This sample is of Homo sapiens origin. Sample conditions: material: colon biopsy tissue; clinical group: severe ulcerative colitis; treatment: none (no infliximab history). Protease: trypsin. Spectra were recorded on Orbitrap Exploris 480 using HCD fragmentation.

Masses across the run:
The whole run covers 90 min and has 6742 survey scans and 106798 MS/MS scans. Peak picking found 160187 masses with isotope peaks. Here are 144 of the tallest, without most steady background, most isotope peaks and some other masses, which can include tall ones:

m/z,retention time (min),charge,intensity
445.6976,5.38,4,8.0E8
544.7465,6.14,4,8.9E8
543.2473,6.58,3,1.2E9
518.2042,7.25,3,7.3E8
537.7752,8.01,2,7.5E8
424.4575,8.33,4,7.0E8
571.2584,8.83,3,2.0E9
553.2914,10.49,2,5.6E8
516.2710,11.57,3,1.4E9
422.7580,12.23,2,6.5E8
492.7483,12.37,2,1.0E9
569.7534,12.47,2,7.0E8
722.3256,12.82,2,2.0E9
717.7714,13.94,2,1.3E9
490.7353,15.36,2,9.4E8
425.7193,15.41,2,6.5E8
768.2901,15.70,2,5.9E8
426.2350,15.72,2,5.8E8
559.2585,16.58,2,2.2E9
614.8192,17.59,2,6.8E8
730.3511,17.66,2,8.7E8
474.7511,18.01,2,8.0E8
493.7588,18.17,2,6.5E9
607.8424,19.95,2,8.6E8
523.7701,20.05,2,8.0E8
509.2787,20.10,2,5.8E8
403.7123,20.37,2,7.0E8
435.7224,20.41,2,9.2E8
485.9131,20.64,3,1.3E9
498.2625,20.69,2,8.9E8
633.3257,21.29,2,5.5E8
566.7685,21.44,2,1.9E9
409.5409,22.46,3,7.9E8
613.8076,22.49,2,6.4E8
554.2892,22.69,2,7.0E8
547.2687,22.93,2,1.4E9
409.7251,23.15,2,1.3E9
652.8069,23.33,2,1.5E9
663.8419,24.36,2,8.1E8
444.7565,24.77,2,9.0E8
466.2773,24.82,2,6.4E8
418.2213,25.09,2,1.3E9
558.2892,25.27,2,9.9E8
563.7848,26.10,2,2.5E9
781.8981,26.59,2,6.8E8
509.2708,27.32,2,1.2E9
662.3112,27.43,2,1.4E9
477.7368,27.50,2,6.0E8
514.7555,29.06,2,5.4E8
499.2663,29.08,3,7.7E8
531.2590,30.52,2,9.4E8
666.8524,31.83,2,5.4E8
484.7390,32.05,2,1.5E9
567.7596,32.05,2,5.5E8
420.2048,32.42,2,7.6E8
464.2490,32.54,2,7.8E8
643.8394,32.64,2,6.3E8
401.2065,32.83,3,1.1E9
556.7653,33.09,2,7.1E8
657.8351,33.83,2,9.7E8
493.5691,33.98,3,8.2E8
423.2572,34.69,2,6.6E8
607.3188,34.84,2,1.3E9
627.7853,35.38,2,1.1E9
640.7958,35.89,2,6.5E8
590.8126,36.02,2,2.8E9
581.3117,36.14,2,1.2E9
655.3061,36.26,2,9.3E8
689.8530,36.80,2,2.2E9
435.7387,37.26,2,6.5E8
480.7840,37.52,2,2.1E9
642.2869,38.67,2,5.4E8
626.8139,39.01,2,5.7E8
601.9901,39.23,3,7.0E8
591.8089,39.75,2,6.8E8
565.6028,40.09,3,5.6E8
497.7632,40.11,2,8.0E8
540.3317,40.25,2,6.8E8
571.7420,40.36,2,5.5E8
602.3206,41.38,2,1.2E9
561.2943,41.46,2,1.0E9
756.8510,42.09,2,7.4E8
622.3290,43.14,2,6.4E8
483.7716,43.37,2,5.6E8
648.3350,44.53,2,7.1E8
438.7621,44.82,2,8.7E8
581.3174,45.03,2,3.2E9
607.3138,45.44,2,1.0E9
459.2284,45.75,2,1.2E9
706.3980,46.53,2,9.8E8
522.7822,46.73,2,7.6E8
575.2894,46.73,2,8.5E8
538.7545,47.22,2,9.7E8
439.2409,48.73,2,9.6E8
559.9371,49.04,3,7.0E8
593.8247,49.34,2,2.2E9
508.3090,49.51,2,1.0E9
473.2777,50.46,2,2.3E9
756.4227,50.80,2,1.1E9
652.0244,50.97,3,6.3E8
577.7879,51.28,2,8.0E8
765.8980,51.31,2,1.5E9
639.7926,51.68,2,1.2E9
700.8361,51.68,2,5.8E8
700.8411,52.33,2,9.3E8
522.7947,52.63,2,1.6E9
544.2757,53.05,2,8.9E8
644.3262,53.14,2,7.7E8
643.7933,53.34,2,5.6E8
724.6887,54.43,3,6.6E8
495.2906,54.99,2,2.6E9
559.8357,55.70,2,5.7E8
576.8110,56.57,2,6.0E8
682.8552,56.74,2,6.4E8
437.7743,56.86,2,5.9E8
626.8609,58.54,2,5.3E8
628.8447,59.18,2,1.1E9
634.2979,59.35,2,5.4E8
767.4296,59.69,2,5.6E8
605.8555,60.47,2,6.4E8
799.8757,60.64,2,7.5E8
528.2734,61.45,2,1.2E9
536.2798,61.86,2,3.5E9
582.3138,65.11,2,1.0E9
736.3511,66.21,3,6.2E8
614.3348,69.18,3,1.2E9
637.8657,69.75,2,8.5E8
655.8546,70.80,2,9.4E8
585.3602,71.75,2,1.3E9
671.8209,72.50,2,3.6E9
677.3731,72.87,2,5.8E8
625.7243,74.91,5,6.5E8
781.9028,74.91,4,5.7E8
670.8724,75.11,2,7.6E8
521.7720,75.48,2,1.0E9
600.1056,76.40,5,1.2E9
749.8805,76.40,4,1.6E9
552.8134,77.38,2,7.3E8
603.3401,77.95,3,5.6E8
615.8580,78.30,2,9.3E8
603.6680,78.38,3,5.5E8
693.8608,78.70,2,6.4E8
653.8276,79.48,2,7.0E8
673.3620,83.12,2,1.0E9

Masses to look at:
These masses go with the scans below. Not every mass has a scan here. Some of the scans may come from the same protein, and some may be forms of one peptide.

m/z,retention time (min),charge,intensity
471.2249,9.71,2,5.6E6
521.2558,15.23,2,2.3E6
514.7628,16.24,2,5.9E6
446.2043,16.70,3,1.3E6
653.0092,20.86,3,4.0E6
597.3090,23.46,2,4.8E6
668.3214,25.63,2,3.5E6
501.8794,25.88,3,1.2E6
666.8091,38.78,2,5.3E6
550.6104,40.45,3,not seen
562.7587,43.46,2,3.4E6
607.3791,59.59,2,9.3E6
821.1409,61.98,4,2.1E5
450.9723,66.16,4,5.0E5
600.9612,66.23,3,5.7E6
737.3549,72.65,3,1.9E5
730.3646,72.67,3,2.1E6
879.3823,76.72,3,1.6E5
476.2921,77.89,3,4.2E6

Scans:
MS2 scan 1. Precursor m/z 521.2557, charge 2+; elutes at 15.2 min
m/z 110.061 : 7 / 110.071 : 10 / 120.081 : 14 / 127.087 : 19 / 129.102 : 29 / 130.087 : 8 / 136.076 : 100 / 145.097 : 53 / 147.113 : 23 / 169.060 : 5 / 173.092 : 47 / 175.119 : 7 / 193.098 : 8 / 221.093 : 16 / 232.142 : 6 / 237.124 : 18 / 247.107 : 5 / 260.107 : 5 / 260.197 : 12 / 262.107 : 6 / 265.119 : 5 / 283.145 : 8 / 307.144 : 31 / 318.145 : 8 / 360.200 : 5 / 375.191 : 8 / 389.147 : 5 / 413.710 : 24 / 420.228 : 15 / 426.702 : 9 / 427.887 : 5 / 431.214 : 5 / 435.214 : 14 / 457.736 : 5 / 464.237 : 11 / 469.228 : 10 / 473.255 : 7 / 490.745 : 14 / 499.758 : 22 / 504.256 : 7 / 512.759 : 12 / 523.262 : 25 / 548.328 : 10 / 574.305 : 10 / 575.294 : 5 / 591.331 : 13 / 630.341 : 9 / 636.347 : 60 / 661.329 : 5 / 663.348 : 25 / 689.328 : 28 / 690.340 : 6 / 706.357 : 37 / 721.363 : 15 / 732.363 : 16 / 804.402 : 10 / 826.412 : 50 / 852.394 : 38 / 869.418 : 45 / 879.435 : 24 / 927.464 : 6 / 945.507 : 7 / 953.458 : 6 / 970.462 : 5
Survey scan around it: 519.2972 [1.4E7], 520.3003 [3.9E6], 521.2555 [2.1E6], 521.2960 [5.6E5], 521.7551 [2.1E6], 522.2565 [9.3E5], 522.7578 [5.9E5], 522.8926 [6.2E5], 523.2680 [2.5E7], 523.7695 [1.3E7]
Proposed peptide: ATYDK(+43.01)LC(+57.02)K - highly likely, 90%
Ions assigned: 147.11 is y(1); 307.14 is y(2); 420.23 is y(3); 591.33 is y(4); 706.36 is y(5); 869.42 is y(6); 435.21 is y(6)++; 970.46 is y(7); 173.09 is b(2); 129.10 is y(1)-H2O; 130.09 is y(1)-NH3; 574.31 is y(4)-NH3; 689.33 is y(5)-NH3; 852.39 is y(6)-NH3; 426.70 is y(6)-NH3++; 318.15 is b(3)-H2O; 145.10 is a(2); 237.12 is int. TY-CO; 247.11 is int. TY-H2O; 265.12 is int. TY; 136.08 is imm(Y)

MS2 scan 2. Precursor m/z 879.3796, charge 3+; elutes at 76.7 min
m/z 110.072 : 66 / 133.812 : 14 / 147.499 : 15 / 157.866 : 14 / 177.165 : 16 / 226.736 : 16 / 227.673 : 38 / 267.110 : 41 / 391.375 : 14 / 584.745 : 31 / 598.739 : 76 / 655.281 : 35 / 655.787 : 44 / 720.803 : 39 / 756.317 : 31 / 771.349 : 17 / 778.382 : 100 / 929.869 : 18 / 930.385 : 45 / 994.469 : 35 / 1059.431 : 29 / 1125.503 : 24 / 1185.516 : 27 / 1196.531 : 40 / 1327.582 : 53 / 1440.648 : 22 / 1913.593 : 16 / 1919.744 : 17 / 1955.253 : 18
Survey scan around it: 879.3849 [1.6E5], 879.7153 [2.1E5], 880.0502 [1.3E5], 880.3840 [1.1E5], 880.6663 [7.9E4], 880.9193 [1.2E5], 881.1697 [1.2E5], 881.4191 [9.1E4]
Proposed peptide: HEWQDEFSHIMAMTDPAFGSSGR - highly likely, 90%
Ions assigned: 778.38 is y(8); 994.47 is y(10); 1125.50 is y(11); 1196.53 is y(12); 1327.58 is y(13); 1440.65 is y(14); 1185.52 is y(21)++; 267.11 is b(2); 1059.43 is b(8); 598.74 is b(9)++; 655.28 is b(10)++; 720.80 is b(11)++; 756.32 is b(12)++; 929.87 is b(15)++; 655.79 is y(13)-NH3++; 110.07 is imm(H)

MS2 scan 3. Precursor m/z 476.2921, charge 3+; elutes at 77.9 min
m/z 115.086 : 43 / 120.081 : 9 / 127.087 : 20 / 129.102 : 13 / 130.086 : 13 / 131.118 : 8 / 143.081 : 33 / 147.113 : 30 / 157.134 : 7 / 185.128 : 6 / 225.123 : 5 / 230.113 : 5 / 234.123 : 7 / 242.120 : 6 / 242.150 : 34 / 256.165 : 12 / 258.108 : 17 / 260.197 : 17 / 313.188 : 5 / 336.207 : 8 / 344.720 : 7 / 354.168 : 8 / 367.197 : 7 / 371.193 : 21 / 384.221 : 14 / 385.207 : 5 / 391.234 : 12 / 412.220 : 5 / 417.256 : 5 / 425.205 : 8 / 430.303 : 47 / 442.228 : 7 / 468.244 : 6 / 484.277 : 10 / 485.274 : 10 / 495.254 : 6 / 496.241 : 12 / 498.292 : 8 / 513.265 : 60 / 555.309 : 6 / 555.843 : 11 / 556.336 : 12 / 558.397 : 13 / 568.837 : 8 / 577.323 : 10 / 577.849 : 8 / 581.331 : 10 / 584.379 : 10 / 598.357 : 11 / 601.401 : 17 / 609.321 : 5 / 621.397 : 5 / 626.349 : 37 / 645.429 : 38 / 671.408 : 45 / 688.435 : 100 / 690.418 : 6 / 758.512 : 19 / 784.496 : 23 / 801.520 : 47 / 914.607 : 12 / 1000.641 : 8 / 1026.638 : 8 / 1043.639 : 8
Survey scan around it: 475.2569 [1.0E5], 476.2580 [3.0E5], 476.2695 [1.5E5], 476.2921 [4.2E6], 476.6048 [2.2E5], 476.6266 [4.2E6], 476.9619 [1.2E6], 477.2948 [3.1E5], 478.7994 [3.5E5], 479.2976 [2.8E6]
Proposed peptide: AALQELLSK(+43.01)GLIK - highly likely, 90%
Ions assigned: 147.11 is y(1); 260.20 is y(2); 430.30 is y(4); 601.40 is y(5); 688.44 is y(6); 344.72 is y(6)++; 801.52 is y(7); 914.61 is y(8); 1043.64 is y(9); 143.08 is b(2); 256.17 is b(3); 384.22 is b(4); 513.27 is b(5); 626.35 is b(6); 129.10 is y(1)-H2O; 130.09 is y(1)-NH3; 584.38 is y(5)-NH3; 671.41 is y(6)-NH3; 336.21 is y(6)-NH3++; 784.50 is y(7)-NH3; 577.85 is y(10)-NH3++; 367.20 is b(4)-NH3; 495.25 is b(5)-H2O; 496.24 is b(5)-NH3; 609.32 is b(6)-NH3; 115.09 is a(2); 485.27 is a(5); 598.36 is a(6); 157.13 is int. AL-CO; 185.13 is int. AL; 230.11 is int. QE-CO; 242.15 is int. LQ; 258.11 is int. QE; 313.19 is int. ALQ; 371.19 is int. LQE; 442.23 is int. ALQE; 484.28 is int. LQEL

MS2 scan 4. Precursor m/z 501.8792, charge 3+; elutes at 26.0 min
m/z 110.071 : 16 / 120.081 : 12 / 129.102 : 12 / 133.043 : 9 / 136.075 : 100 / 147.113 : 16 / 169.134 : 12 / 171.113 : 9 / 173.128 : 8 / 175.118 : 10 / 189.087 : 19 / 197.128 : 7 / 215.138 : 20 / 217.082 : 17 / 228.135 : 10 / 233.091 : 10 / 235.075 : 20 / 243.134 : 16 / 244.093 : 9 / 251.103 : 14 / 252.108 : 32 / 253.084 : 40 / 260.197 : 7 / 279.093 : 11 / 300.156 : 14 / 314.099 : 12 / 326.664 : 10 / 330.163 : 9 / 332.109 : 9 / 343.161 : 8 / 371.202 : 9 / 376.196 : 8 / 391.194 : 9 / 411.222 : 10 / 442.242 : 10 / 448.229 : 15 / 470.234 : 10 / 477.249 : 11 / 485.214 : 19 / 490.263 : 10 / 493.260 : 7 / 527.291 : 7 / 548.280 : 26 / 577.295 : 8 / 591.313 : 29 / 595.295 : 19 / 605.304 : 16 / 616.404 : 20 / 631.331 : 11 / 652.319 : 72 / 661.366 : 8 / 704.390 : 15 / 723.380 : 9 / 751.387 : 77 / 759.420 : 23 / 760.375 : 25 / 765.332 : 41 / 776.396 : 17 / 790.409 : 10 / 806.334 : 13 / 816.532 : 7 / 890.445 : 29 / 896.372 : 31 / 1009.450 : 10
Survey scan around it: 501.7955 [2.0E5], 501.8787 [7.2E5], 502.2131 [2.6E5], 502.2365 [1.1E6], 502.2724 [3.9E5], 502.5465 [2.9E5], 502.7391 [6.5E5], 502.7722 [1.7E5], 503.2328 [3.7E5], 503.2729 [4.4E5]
Proposed peptide: YDSELMC(+57.02)YAHSK - almost certain, 99%
Ions assigned: 147.11 is y(1); 371.20 is y(3); 442.24 is y(4); 605.30 is y(5); 765.33 is y(6); 896.37 is y(7); 1009.45 is y(8); 279.09 is b(2); 129.10 is y(1)-H2O; 251.10 is a(2); 314.10 is int. DSE-H2O; 330.16 is int. SEL; 332.11 is int. DSE; 110.07 is imm(H); 133.04 is imm(C(cam)); 136.08 is imm(Y)

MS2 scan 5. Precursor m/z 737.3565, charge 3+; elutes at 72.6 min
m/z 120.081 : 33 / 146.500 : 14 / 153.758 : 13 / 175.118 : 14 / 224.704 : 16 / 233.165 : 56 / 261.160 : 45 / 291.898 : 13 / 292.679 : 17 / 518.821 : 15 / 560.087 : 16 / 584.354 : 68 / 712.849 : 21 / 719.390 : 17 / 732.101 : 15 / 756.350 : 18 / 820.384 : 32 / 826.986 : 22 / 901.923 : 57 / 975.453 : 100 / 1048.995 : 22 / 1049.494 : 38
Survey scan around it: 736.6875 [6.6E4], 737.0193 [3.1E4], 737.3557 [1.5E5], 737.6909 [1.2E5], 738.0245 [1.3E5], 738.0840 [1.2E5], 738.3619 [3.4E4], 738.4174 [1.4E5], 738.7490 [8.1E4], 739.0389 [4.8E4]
Proposed peptide: IFFYQSPYDSEQVPQALR with a sodium ion in place of a proton (+21.982 Da) (unlocalised) - about even, 40%
Ions assigned: 175.12 is y(1); 584.35 is y(5); 292.68 is y(5)++; 712.85 is y(12)++; 756.35 is y(13)++; 820.38 is y(14)++; 901.92 is y(15)++; 975.45 is y(16)++; 1049.00 is y(17)++; 261.16 is b(2); 233.17 is a(2); 120.08 is imm(F); 1049.49 is y(17)++ 13C

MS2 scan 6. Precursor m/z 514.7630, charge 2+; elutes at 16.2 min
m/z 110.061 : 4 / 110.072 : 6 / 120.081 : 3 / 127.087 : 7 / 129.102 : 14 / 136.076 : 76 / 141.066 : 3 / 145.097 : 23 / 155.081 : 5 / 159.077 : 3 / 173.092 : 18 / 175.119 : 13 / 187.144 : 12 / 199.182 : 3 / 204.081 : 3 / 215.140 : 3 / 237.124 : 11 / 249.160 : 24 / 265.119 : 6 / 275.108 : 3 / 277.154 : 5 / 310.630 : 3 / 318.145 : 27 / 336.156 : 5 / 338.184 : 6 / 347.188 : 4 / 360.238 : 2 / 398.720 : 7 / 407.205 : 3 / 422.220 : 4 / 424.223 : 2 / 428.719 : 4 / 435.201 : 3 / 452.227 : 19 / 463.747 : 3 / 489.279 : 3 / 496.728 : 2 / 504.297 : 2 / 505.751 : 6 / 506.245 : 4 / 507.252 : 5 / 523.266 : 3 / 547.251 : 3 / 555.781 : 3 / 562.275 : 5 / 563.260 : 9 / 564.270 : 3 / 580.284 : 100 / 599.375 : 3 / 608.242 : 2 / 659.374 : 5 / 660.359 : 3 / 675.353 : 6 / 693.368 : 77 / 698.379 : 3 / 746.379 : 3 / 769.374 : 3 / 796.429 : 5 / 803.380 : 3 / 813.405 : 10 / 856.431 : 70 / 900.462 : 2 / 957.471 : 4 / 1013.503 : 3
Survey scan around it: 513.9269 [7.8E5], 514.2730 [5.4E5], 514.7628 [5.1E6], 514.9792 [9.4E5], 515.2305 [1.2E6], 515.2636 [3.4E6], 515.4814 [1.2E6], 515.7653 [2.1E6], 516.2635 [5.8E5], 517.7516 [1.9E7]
Proposed peptide: ATYIQNYR - almost certain, 99%
Ions assigned: 175.12 is y(1); 338.18 is y(2); 452.23 is y(3); 580.28 is y(4); 693.37 is y(5); 347.19 is y(5)++; 856.43 is y(6); 428.72 is y(6)++; 957.47 is y(7); 173.09 is b(2); 336.16 is b(3); 435.20 is y(3)-NH3; 562.28 is y(4)-H2O; 563.26 is y(4)-NH3; 155.08 is b(2)-H2O; 318.15 is b(3)-H2O; 145.10 is a(2); 505.75 is precursor-H2O++; 506.25 is precursor-NH3++; 237.12 is int. TY-CO; 249.16 is int. YI-CO; 265.12 is int. TY; 277.15 is int. YI; 136.08 is imm(Y)

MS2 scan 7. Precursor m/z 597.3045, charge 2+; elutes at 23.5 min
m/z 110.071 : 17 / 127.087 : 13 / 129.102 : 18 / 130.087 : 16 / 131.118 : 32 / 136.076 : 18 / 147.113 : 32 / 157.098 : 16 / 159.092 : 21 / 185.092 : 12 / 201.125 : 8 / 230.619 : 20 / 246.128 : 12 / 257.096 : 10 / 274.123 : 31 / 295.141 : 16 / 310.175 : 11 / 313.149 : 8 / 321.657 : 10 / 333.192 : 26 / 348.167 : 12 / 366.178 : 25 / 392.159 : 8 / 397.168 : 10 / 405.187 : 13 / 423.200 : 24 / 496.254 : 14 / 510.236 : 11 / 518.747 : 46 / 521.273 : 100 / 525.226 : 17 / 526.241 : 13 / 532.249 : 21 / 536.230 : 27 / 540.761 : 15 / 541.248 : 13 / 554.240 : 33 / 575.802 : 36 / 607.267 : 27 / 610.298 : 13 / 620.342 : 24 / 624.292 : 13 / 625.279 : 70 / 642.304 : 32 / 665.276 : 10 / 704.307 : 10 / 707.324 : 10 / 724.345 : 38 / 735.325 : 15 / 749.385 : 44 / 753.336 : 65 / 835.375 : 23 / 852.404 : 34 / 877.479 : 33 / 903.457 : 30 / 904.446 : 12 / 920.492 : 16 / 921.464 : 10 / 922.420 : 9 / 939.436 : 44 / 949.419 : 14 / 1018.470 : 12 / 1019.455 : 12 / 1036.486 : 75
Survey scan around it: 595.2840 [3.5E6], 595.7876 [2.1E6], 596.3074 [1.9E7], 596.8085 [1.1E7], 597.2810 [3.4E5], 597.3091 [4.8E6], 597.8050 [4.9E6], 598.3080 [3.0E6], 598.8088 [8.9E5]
Proposed peptide: LC(+57.02)K(+43.01)EVPNYK - highly likely, 90%
Ions assigned: 147.11 is y(1); 310.18 is y(2); 521.27 is y(4); 620.34 is y(5); 749.39 is y(6); 920.49 is y(7); 540.76 is y(8)++; 274.12 is b(2); 129.10 is y(1)-H2O; 130.09 is y(1)-NH3; 903.46 is y(7)-NH3; 532.25 is y(8)-NH3++; 246.13 is a(2); 136.08 is imm(Y)

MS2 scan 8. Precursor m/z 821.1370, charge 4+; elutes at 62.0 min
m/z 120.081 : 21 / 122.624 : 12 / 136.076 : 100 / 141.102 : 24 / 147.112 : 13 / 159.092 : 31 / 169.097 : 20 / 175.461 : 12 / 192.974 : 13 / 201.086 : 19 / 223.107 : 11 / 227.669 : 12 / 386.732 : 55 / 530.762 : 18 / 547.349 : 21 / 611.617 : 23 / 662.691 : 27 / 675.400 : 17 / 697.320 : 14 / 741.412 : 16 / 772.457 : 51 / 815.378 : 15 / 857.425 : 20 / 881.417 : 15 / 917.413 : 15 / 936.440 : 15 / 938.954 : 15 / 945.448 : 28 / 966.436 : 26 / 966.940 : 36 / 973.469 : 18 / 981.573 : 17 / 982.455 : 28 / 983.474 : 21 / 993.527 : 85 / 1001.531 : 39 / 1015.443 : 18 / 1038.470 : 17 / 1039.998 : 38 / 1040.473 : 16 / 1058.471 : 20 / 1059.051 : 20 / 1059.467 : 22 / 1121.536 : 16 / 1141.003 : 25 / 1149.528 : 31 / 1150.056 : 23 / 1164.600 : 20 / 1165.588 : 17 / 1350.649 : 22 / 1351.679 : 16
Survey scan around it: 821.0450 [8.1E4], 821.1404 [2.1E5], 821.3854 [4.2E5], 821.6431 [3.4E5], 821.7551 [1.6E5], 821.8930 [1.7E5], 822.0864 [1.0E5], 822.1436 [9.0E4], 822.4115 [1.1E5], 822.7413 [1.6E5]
Proposed peptide: APYYNYK(+43.01)DPAGHFHQVWYDNPQSISLK - less likely, 25%
Ions assigned: 147.11 is y(1); 547.35 is y(5); 675.40 is y(6); 772.46 is y(7); 386.73 is y(7)++; 1001.53 is y(9); 1164.60 is y(10); 1350.65 is y(11); 1038.47 is y(25)+++; 169.10 is b(2); 1058.47 is b(8); 611.62 is b(15)+++; 966.44 is b(16)++; 1059.47 is b(17)++; 1141.00 is b(18)++; 141.10 is a(2); 120.08 is imm(F); 136.08 is imm(Y); 159.09 is imm(W); 966.94 is b(16)++ 13C

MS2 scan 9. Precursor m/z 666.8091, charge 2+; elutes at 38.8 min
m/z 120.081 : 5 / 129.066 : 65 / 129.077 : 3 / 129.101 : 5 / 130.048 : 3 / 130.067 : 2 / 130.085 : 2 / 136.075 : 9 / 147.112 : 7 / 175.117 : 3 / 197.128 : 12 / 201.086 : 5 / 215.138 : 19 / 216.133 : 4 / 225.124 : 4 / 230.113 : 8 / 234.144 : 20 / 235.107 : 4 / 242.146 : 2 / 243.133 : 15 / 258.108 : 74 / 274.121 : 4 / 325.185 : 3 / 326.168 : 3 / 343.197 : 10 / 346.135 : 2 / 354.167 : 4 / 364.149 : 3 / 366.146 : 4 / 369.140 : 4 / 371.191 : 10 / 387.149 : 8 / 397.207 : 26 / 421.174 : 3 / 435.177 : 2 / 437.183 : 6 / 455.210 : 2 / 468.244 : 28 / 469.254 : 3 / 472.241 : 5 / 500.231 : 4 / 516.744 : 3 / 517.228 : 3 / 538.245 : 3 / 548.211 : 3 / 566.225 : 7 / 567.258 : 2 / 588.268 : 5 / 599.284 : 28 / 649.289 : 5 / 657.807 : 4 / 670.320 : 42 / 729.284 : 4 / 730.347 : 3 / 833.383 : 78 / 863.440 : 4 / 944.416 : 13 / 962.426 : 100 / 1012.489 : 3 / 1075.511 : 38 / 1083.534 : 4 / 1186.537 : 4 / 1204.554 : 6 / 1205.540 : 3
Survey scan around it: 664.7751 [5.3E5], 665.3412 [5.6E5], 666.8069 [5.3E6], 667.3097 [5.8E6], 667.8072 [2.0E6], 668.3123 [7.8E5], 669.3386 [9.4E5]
Proposed peptide: GAEIEYAMAYSK - almost certain, 99%
Ions assigned: 147.11 is y(1); 234.14 is y(2); 397.21 is y(3); 468.24 is y(4); 599.28 is y(5); 670.32 is y(6); 833.38 is y(7); 962.43 is y(8); 1075.51 is y(9); 1204.55 is y(10); 129.07 is b(2); 258.11 is b(3); 371.19 is b(4); 500.23 is b(5); 129.10 is y(1)-H2O; 130.09 is y(1)-NH3; 216.13 is y(2)-H2O; 944.42 is y(8)-H2O; 1186.54 is y(10)-H2O; 230.11 is a(3); 343.20 is a(4); 472.24 is a(5); 657.81 is precursor-H2O++; 201.09 is int. AE; 215.14 is int. EI-CO; 225.12 is int. EI-H2O; 235.11 is int. YA; 243.13 is int. EI; 274.12 is int. AMA; 364.15 is int. EYA; 366.15 is int. YAM; 437.18 is int. YAMA; 136.08 is imm(Y)

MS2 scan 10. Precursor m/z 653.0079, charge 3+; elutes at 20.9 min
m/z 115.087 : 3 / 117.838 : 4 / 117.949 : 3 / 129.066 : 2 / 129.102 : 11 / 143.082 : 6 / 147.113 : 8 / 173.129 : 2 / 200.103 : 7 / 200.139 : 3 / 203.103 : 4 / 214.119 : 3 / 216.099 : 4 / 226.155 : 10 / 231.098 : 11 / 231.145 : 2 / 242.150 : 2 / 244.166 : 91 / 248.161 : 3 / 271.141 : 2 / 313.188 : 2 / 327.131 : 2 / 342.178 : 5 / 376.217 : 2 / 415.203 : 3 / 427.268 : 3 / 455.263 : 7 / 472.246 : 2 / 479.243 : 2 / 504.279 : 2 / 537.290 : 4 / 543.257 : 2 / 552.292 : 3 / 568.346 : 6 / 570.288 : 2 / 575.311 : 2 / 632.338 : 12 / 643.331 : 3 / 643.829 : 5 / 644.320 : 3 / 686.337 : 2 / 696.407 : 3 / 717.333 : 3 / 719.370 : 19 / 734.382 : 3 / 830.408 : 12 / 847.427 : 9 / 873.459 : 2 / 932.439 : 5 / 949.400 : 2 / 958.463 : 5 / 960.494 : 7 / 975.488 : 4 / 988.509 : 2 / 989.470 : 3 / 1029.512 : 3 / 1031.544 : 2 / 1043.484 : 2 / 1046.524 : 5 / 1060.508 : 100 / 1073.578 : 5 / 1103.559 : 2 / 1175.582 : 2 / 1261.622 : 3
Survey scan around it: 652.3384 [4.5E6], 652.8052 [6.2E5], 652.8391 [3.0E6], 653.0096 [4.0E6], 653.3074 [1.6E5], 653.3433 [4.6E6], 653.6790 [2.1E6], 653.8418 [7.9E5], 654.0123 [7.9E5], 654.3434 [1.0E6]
Proposed peptide: AAAQLLQSQAQQSGAQQTK - almost certain, 99%
Ions assigned: 147.11 is y(1); 248.16 is y(2); 376.22 is y(3); 504.28 is y(4); 575.31 is y(5); 632.34 is y(6); 719.37 is y(7); 847.43 is y(8); 975.49 is y(9); 1046.52 is y(10); 1261.62 is y(12); 143.08 is b(2); 214.12 is b(3); 342.18 is b(4); 455.26 is b(5); 568.35 is b(6); 696.41 is b(7); 129.10 is y(1)-H2O; 830.41 is y(8)-NH3; 958.46 is y(9)-NH3; 479.24 is y(9)-H2O++; 686.34 is y(13)-H2O++; 115.09 is a(2); 427.27 is a(5); 216.10 is int. SGA; 271.14 is int. AAQ; 313.19 is int. AQL

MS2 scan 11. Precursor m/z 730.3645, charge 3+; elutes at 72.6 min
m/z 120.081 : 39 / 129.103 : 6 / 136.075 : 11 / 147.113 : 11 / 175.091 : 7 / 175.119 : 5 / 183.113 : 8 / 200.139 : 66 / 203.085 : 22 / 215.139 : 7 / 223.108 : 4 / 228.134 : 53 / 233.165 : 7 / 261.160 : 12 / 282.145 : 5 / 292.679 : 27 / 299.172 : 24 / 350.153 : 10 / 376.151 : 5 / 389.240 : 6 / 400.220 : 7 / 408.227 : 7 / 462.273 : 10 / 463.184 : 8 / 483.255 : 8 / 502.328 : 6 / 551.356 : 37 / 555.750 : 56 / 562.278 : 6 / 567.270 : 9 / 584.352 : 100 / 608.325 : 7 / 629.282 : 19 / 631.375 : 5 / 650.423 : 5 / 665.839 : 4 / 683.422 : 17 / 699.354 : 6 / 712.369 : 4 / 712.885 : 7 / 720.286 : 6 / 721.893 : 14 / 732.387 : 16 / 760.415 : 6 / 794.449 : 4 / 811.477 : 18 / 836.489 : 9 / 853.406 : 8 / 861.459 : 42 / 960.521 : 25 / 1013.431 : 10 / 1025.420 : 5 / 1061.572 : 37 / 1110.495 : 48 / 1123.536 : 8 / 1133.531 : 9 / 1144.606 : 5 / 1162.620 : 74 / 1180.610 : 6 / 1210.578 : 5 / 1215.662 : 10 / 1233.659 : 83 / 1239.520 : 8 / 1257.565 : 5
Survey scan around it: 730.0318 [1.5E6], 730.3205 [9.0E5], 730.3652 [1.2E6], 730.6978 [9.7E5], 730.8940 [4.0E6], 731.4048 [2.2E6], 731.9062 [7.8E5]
Proposed peptide: IFFYQSPYDSEQVPQALR with an M+1 precursor - highly likely, 90%
Ions assigned: 175.12 is y(1); 584.35 is y(5); 292.68 is y(5)++; 683.42 is y(6); 811.48 is y(7); 261.16 is b(2); 408.23 is b(3); 699.35 is b(5); 794.45 is y(7)-NH3; 233.17 is a(2); 376.15 is int. PYD; 463.18 is int. SPYD; 720.29 is int. PYDSEQ; 120.08 is imm(F); 136.08 is imm(Y)

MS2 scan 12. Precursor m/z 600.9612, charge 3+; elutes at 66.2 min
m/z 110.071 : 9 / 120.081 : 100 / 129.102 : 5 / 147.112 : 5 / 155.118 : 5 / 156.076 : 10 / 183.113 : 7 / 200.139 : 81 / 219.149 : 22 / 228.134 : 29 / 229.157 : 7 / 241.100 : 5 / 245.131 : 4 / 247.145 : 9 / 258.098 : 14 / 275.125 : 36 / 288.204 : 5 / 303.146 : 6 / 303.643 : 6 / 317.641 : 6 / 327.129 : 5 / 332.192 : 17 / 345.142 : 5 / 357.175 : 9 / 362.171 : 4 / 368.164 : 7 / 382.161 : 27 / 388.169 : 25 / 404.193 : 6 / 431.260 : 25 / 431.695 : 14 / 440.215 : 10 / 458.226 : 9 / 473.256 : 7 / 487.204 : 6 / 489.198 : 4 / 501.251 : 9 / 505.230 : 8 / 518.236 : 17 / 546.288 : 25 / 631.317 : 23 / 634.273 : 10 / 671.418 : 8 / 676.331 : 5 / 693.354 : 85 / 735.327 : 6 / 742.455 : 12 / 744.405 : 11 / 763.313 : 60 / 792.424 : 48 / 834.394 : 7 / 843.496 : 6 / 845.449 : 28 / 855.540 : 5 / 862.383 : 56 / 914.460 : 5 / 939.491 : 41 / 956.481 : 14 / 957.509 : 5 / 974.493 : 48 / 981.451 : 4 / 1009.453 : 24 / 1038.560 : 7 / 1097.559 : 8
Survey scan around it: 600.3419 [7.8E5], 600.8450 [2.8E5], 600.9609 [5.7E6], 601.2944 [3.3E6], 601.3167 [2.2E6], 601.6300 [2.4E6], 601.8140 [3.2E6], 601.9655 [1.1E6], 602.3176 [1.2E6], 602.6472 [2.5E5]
Proposed peptide: HHPDFEVFVFDVGQK - almost certain, 99%
Ions assigned: 147.11 is y(1); 332.19 is y(3); 431.26 is y(4); 546.29 is y(5); 693.35 is y(6); 792.42 is y(7); 939.49 is y(8); 1038.56 is y(9); 275.13 is b(2); 487.20 is b(4); 634.27 is b(5); 317.64 is b(5)++; 763.31 is b(6); 382.16 is b(6)++; 862.38 is b(7); 431.70 is b(7)++; 1009.45 is b(8); 505.23 is b(8)++; 129.10 is y(1)-H2O; 676.33 is y(6)-NH3; 834.39 is a(7); 981.45 is a(8); 219.15 is int. VF-CO; 247.15 is int. VF; 362.17 is int. VFD; 489.20 is int. PDFE; 110.07 is imm(H); 120.08 is imm(F)

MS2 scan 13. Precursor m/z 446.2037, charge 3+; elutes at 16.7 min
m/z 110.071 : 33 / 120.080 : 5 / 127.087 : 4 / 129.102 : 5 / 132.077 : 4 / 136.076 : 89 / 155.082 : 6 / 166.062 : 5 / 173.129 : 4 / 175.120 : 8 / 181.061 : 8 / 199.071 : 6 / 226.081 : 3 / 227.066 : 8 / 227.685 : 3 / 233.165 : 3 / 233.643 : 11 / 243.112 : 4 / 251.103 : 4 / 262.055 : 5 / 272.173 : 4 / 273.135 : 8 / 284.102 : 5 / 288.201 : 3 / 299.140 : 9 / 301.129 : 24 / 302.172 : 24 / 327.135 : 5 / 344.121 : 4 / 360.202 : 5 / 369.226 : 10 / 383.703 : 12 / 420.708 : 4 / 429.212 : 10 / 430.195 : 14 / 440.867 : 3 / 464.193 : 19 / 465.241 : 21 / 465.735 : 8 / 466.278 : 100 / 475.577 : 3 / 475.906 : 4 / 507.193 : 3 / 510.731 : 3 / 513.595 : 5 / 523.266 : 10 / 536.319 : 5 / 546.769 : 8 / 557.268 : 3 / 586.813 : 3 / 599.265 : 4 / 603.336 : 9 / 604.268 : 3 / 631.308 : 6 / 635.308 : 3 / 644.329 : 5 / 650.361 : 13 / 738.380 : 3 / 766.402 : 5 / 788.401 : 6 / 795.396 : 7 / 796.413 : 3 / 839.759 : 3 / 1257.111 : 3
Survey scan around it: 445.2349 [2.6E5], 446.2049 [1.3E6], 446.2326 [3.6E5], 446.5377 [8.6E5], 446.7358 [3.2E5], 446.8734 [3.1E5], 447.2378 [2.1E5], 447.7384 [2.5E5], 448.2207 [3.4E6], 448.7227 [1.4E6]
Proposed peptide: EDYYYHPPPR - almost certain, 99%
Ions assigned: 175.12 is y(1); 272.17 is y(2); 369.23 is y(3); 466.28 is y(4); 233.64 is y(4)++; 603.34 is y(5); 302.17 is y(5)++; 766.40 is y(6); 383.70 is y(6)++; 465.24 is y(7)++; 546.77 is y(8)++; 227.07 is b(2)-H2O; 273.14 is int. YH-CO; 299.14 is int. YY-CO; 301.13 is int. YH; 327.14 is int. YY; 464.19 is int. YYH; 110.07 is imm(H); 136.08 is imm(Y)

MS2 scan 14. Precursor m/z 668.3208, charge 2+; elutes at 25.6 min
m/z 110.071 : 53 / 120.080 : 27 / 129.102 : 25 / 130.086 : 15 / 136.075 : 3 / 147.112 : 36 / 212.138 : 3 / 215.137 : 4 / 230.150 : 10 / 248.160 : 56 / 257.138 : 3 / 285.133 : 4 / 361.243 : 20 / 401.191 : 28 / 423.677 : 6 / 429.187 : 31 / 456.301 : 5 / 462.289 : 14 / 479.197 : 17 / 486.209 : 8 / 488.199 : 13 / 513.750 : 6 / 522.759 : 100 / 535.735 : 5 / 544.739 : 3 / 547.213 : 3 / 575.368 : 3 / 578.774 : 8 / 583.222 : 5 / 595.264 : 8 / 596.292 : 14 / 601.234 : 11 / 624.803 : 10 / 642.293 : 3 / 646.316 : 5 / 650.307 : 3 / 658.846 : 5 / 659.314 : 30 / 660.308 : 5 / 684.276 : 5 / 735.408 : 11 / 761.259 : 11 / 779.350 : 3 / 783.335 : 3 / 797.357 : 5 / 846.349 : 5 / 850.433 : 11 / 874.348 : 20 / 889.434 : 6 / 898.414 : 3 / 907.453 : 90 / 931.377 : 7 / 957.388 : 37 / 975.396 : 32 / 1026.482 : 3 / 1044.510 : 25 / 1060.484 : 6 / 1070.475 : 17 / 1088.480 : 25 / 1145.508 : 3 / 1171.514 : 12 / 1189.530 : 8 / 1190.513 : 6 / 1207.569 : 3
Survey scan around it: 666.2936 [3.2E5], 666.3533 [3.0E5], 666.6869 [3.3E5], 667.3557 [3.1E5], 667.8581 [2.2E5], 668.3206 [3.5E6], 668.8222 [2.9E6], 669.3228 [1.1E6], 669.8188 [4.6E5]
Proposed peptide: SGFHGDC(+57.02)LTLTK - almost certain, 99%
Ions assigned: 147.11 is y(1); 248.16 is y(2); 361.24 is y(3); 462.29 is y(4); 575.37 is y(5); 735.41 is y(6); 850.43 is y(7); 907.45 is y(8); 1044.51 is y(9); 522.76 is y(9)++; 596.29 is y(10)++; 624.80 is y(11)++; 429.19 is b(4); 486.21 is b(5); 601.23 is b(6); 761.26 is b(7); 874.35 is b(8); 975.40 is b(9); 488.20 is b(9)++; 1088.48 is b(10); 544.74 is b(10)++; 1189.53 is b(11); 595.26 is b(11)++; 129.10 is y(1)-H2O; 130.09 is y(1)-NH3; 230.15 is y(2)-H2O; 889.43 is y(8)-H2O; 513.75 is y(9)-H2O++; 583.22 is b(6)-H2O; 957.39 is b(9)-H2O; 479.20 is b(9)-H2O++; 1070.48 is b(10)-H2O; 535.74 is b(10)-H2O++; 1171.51 is b(11)-H2O; 401.19 is a(4); 846.35 is a(8); 1060.48 is a(10); 659.31 is precursor-H2O++; 215.14 is int. LT; 257.14 is int. FH-CO; 285.13 is int. FH; 110.07 is imm(H); 120.08 is imm(F)

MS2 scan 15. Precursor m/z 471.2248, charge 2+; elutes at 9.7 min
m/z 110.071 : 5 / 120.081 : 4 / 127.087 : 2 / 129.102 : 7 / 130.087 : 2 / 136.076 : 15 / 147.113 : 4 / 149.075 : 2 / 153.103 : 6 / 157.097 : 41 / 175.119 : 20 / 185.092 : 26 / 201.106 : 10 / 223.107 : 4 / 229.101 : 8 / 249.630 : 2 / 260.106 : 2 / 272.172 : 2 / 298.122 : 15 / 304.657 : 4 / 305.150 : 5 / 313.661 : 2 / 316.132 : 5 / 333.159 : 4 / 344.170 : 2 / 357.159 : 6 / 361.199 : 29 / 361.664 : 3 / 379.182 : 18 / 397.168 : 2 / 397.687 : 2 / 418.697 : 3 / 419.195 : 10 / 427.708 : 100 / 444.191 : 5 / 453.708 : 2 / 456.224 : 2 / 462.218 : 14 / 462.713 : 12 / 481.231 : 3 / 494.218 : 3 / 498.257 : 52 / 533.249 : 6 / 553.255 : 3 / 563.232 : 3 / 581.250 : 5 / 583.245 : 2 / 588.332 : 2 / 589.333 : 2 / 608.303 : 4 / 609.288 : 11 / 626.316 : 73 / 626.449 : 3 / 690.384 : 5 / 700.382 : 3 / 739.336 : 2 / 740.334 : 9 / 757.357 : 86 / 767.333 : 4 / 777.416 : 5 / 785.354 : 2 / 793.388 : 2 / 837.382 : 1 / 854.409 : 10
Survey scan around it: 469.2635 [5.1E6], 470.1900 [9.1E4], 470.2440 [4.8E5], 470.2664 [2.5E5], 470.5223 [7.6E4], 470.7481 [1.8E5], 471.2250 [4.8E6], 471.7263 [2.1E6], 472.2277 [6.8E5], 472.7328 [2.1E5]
Proposed peptide: SPMQHWR - almost certain, 99%
Ions assigned: 175.12 is y(1); 361.20 is y(2); 498.26 is y(3); 626.32 is y(4); 313.66 is y(4)++; 757.36 is y(5); 379.18 is y(5)++; 854.41 is y(6); 427.71 is y(6)++; 185.09 is b(2); 316.13 is b(3); 444.19 is b(4); 581.25 is b(5); 767.33 is b(6); 344.17 is y(2)-NH3; 481.23 is y(3)-NH3; 608.30 is y(4)-H2O; 609.29 is y(4)-NH3; 305.15 is y(4)-NH3++; 740.33 is y(5)-NH3; 837.38 is y(6)-NH3; 419.20 is y(6)-NH3++; 298.12 is b(3)-H2O; 157.10 is a(2); 553.26 is a(5); 739.34 is a(6); 462.22 is precursor-H2O++; 462.71 is precursor-NH3++; 201.11 is int. PM-CO; 229.10 is int. PM; 260.11 is int. MQ; 357.16 is int. PMQ; 397.17 is int. MQH; 494.22 is int. PMQH; 583.25 is int. MQHW; 110.07 is imm(H)

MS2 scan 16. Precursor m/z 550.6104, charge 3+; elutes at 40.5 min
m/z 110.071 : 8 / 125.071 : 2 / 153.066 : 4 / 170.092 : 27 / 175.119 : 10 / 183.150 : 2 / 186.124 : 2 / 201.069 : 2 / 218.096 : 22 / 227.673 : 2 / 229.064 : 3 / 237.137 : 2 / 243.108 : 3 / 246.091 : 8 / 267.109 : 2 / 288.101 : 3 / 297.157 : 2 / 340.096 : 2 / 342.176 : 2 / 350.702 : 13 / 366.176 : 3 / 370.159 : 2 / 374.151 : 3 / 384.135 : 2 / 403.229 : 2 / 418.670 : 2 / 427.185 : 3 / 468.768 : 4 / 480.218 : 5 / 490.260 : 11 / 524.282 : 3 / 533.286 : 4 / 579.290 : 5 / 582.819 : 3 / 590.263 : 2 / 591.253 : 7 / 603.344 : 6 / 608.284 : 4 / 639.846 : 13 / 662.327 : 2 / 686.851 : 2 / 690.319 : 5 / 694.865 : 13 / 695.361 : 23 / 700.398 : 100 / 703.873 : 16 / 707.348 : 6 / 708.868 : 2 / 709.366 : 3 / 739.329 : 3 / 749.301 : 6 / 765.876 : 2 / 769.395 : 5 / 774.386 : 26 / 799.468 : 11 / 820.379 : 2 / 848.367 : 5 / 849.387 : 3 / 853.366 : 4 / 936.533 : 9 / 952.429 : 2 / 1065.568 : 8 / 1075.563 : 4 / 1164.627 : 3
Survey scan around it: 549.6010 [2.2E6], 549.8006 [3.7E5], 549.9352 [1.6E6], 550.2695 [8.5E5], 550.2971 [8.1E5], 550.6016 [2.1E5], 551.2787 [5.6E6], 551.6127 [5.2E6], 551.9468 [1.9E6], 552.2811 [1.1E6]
Proposed peptide: no confident match

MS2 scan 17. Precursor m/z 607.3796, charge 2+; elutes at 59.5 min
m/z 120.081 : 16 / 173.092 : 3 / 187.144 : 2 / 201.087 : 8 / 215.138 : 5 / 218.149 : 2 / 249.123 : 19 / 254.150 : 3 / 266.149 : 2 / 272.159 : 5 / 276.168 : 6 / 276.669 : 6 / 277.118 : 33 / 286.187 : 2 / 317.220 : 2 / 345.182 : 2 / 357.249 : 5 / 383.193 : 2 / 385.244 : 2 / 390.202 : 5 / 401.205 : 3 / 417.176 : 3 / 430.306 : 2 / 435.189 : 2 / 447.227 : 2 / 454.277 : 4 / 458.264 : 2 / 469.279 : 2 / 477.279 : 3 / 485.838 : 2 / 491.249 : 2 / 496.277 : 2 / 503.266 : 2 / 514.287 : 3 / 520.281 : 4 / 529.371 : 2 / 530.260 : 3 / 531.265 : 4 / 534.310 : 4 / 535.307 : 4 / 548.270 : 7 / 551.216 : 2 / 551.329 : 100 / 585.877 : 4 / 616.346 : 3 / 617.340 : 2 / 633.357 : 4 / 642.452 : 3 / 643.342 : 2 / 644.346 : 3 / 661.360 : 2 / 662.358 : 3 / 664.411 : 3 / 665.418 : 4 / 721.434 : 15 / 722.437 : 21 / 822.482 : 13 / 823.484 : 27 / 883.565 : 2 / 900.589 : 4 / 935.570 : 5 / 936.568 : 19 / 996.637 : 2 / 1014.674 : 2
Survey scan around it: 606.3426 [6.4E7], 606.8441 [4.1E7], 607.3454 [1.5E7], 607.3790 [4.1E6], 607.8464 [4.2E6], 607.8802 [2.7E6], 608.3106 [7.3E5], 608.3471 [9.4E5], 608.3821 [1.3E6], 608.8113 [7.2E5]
Proposed peptide: AELSK(+43.01)LVIVAK - about even, 40%
Ions assigned: 218.15 is y(2); 317.22 is y(3); 430.31 is y(4); 529.37 is y(5); 642.45 is y(6); 900.59 is y(8); 201.09 is b(2); 401.21 is b(4); 883.57 is y(8)-NH3; 996.64 is y(9)-NH3; 383.19 is b(4)-H2O; 173.09 is a(2)

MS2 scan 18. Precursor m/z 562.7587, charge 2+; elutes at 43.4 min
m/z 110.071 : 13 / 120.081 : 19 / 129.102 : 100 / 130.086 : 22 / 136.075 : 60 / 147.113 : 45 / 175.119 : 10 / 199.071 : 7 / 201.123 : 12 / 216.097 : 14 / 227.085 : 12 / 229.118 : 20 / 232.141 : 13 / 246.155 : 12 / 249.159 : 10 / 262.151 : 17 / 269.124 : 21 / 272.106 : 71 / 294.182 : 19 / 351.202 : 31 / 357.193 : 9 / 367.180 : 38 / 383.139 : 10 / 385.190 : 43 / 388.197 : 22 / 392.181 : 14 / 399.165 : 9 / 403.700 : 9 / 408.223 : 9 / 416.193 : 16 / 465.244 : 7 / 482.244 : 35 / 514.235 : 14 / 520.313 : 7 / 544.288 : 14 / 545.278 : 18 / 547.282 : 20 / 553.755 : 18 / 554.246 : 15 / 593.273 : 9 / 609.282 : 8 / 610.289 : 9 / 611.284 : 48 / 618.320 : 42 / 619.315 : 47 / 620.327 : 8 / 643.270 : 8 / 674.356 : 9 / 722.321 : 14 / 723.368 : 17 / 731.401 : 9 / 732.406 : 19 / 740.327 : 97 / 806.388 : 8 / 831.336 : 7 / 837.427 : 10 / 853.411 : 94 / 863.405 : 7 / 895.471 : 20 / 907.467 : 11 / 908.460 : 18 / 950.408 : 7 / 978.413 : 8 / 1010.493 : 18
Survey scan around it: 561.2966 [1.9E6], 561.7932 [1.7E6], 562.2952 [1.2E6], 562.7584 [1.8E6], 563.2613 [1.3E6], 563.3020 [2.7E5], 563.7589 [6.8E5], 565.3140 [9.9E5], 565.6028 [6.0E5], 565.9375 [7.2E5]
Proposed peptide: C(+39.99)KLEEMGFK - more likely than not, 75%
Ions assigned: 147.11 is y(1); 294.18 is y(2); 351.20 is y(3); 482.24 is y(4); 611.28 is y(5); 740.33 is y(6); 853.41 is y(7); 272.11 is b(2); 385.19 is b(3); 514.24 is b(4); 643.27 is b(5); 831.34 is b(7); 978.41 is b(8); 129.10 is y(1)-H2O; 130.09 is y(1)-NH3; 593.27 is y(5)-H2O; 722.32 is y(6)-H2O; 367.18 is b(3)-H2O; 357.19 is a(3); 950.41 is a(8); 553.76 is precursor-H2O++; 554.25 is precursor-NH3++; 120.08 is imm(F)

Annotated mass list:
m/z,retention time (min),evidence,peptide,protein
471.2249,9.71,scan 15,SPMQHWR,ITLN1 (or a close relative)
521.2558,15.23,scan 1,ATYDK(+43.01)LC(+57.02)K,RPS25
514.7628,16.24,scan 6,ATYIQNYR,CTBS
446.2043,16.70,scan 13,EDYYYHPPPR,HNRNPR
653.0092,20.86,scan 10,AAAQLLQSQAQQSGAQQTK,SEPTIN11
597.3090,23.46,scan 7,LC(+57.02)K(+43.01)EVPNYK,RPS25
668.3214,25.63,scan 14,SGFHGDC(+57.02)LTLTK,PSMB1
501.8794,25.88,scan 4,YDSELMC(+57.02)YAHSK,CTBS
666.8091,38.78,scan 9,GAEIEYAMAYSK,MYDGF
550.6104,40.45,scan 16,unknown,-
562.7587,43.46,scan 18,C(+39.99)KLEEMGFK (uncertain),"SEPTIN11 (or a close relative), if the peptide is right"
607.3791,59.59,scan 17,AELSK(+43.01)LVIVAK (only a guess),"MYDGF, if the peptide is right"
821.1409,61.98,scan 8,APYYNYK(+43.01)DPAGHFHQVWYDNPQSISLK (only a guess),"CTBS, if the peptide is right"
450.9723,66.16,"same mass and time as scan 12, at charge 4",HHPDFEVFVFDVGQK,CTBS
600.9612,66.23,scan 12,HHPDFEVFVFDVGQK,CTBS
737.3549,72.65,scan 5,"IFFYQSPYDSEQVPQALR, carrying a sodium ion in place of a proton (+21.982 Da) at an undetermined site (only a guess)","NCF4, if the peptide is right"
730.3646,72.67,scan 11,IFFYQSPYDSEQVPQALR with an M+1 precursor,NCF4
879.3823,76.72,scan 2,HEWQDEFSHIMAMTDPAFGSSGR,FBXO4
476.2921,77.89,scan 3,AALQELLSK(+43.01)GLIK,RPS25

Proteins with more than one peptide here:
- Scans 1, 3 and 7: 3 peptides of Small ribosomal subunit protein eS25 (RPS25, P62851). These scans cover residues 53-66 and 86-98 of its 125 residues.
- Scans 4, 6 and 12: 3 peptides of Di-N-acetylchitobiase (CTBS, Q01459). These scans cover residues 54-68, 87-98 and 340-347 of its 385 residues. Scan 8 may belong here too.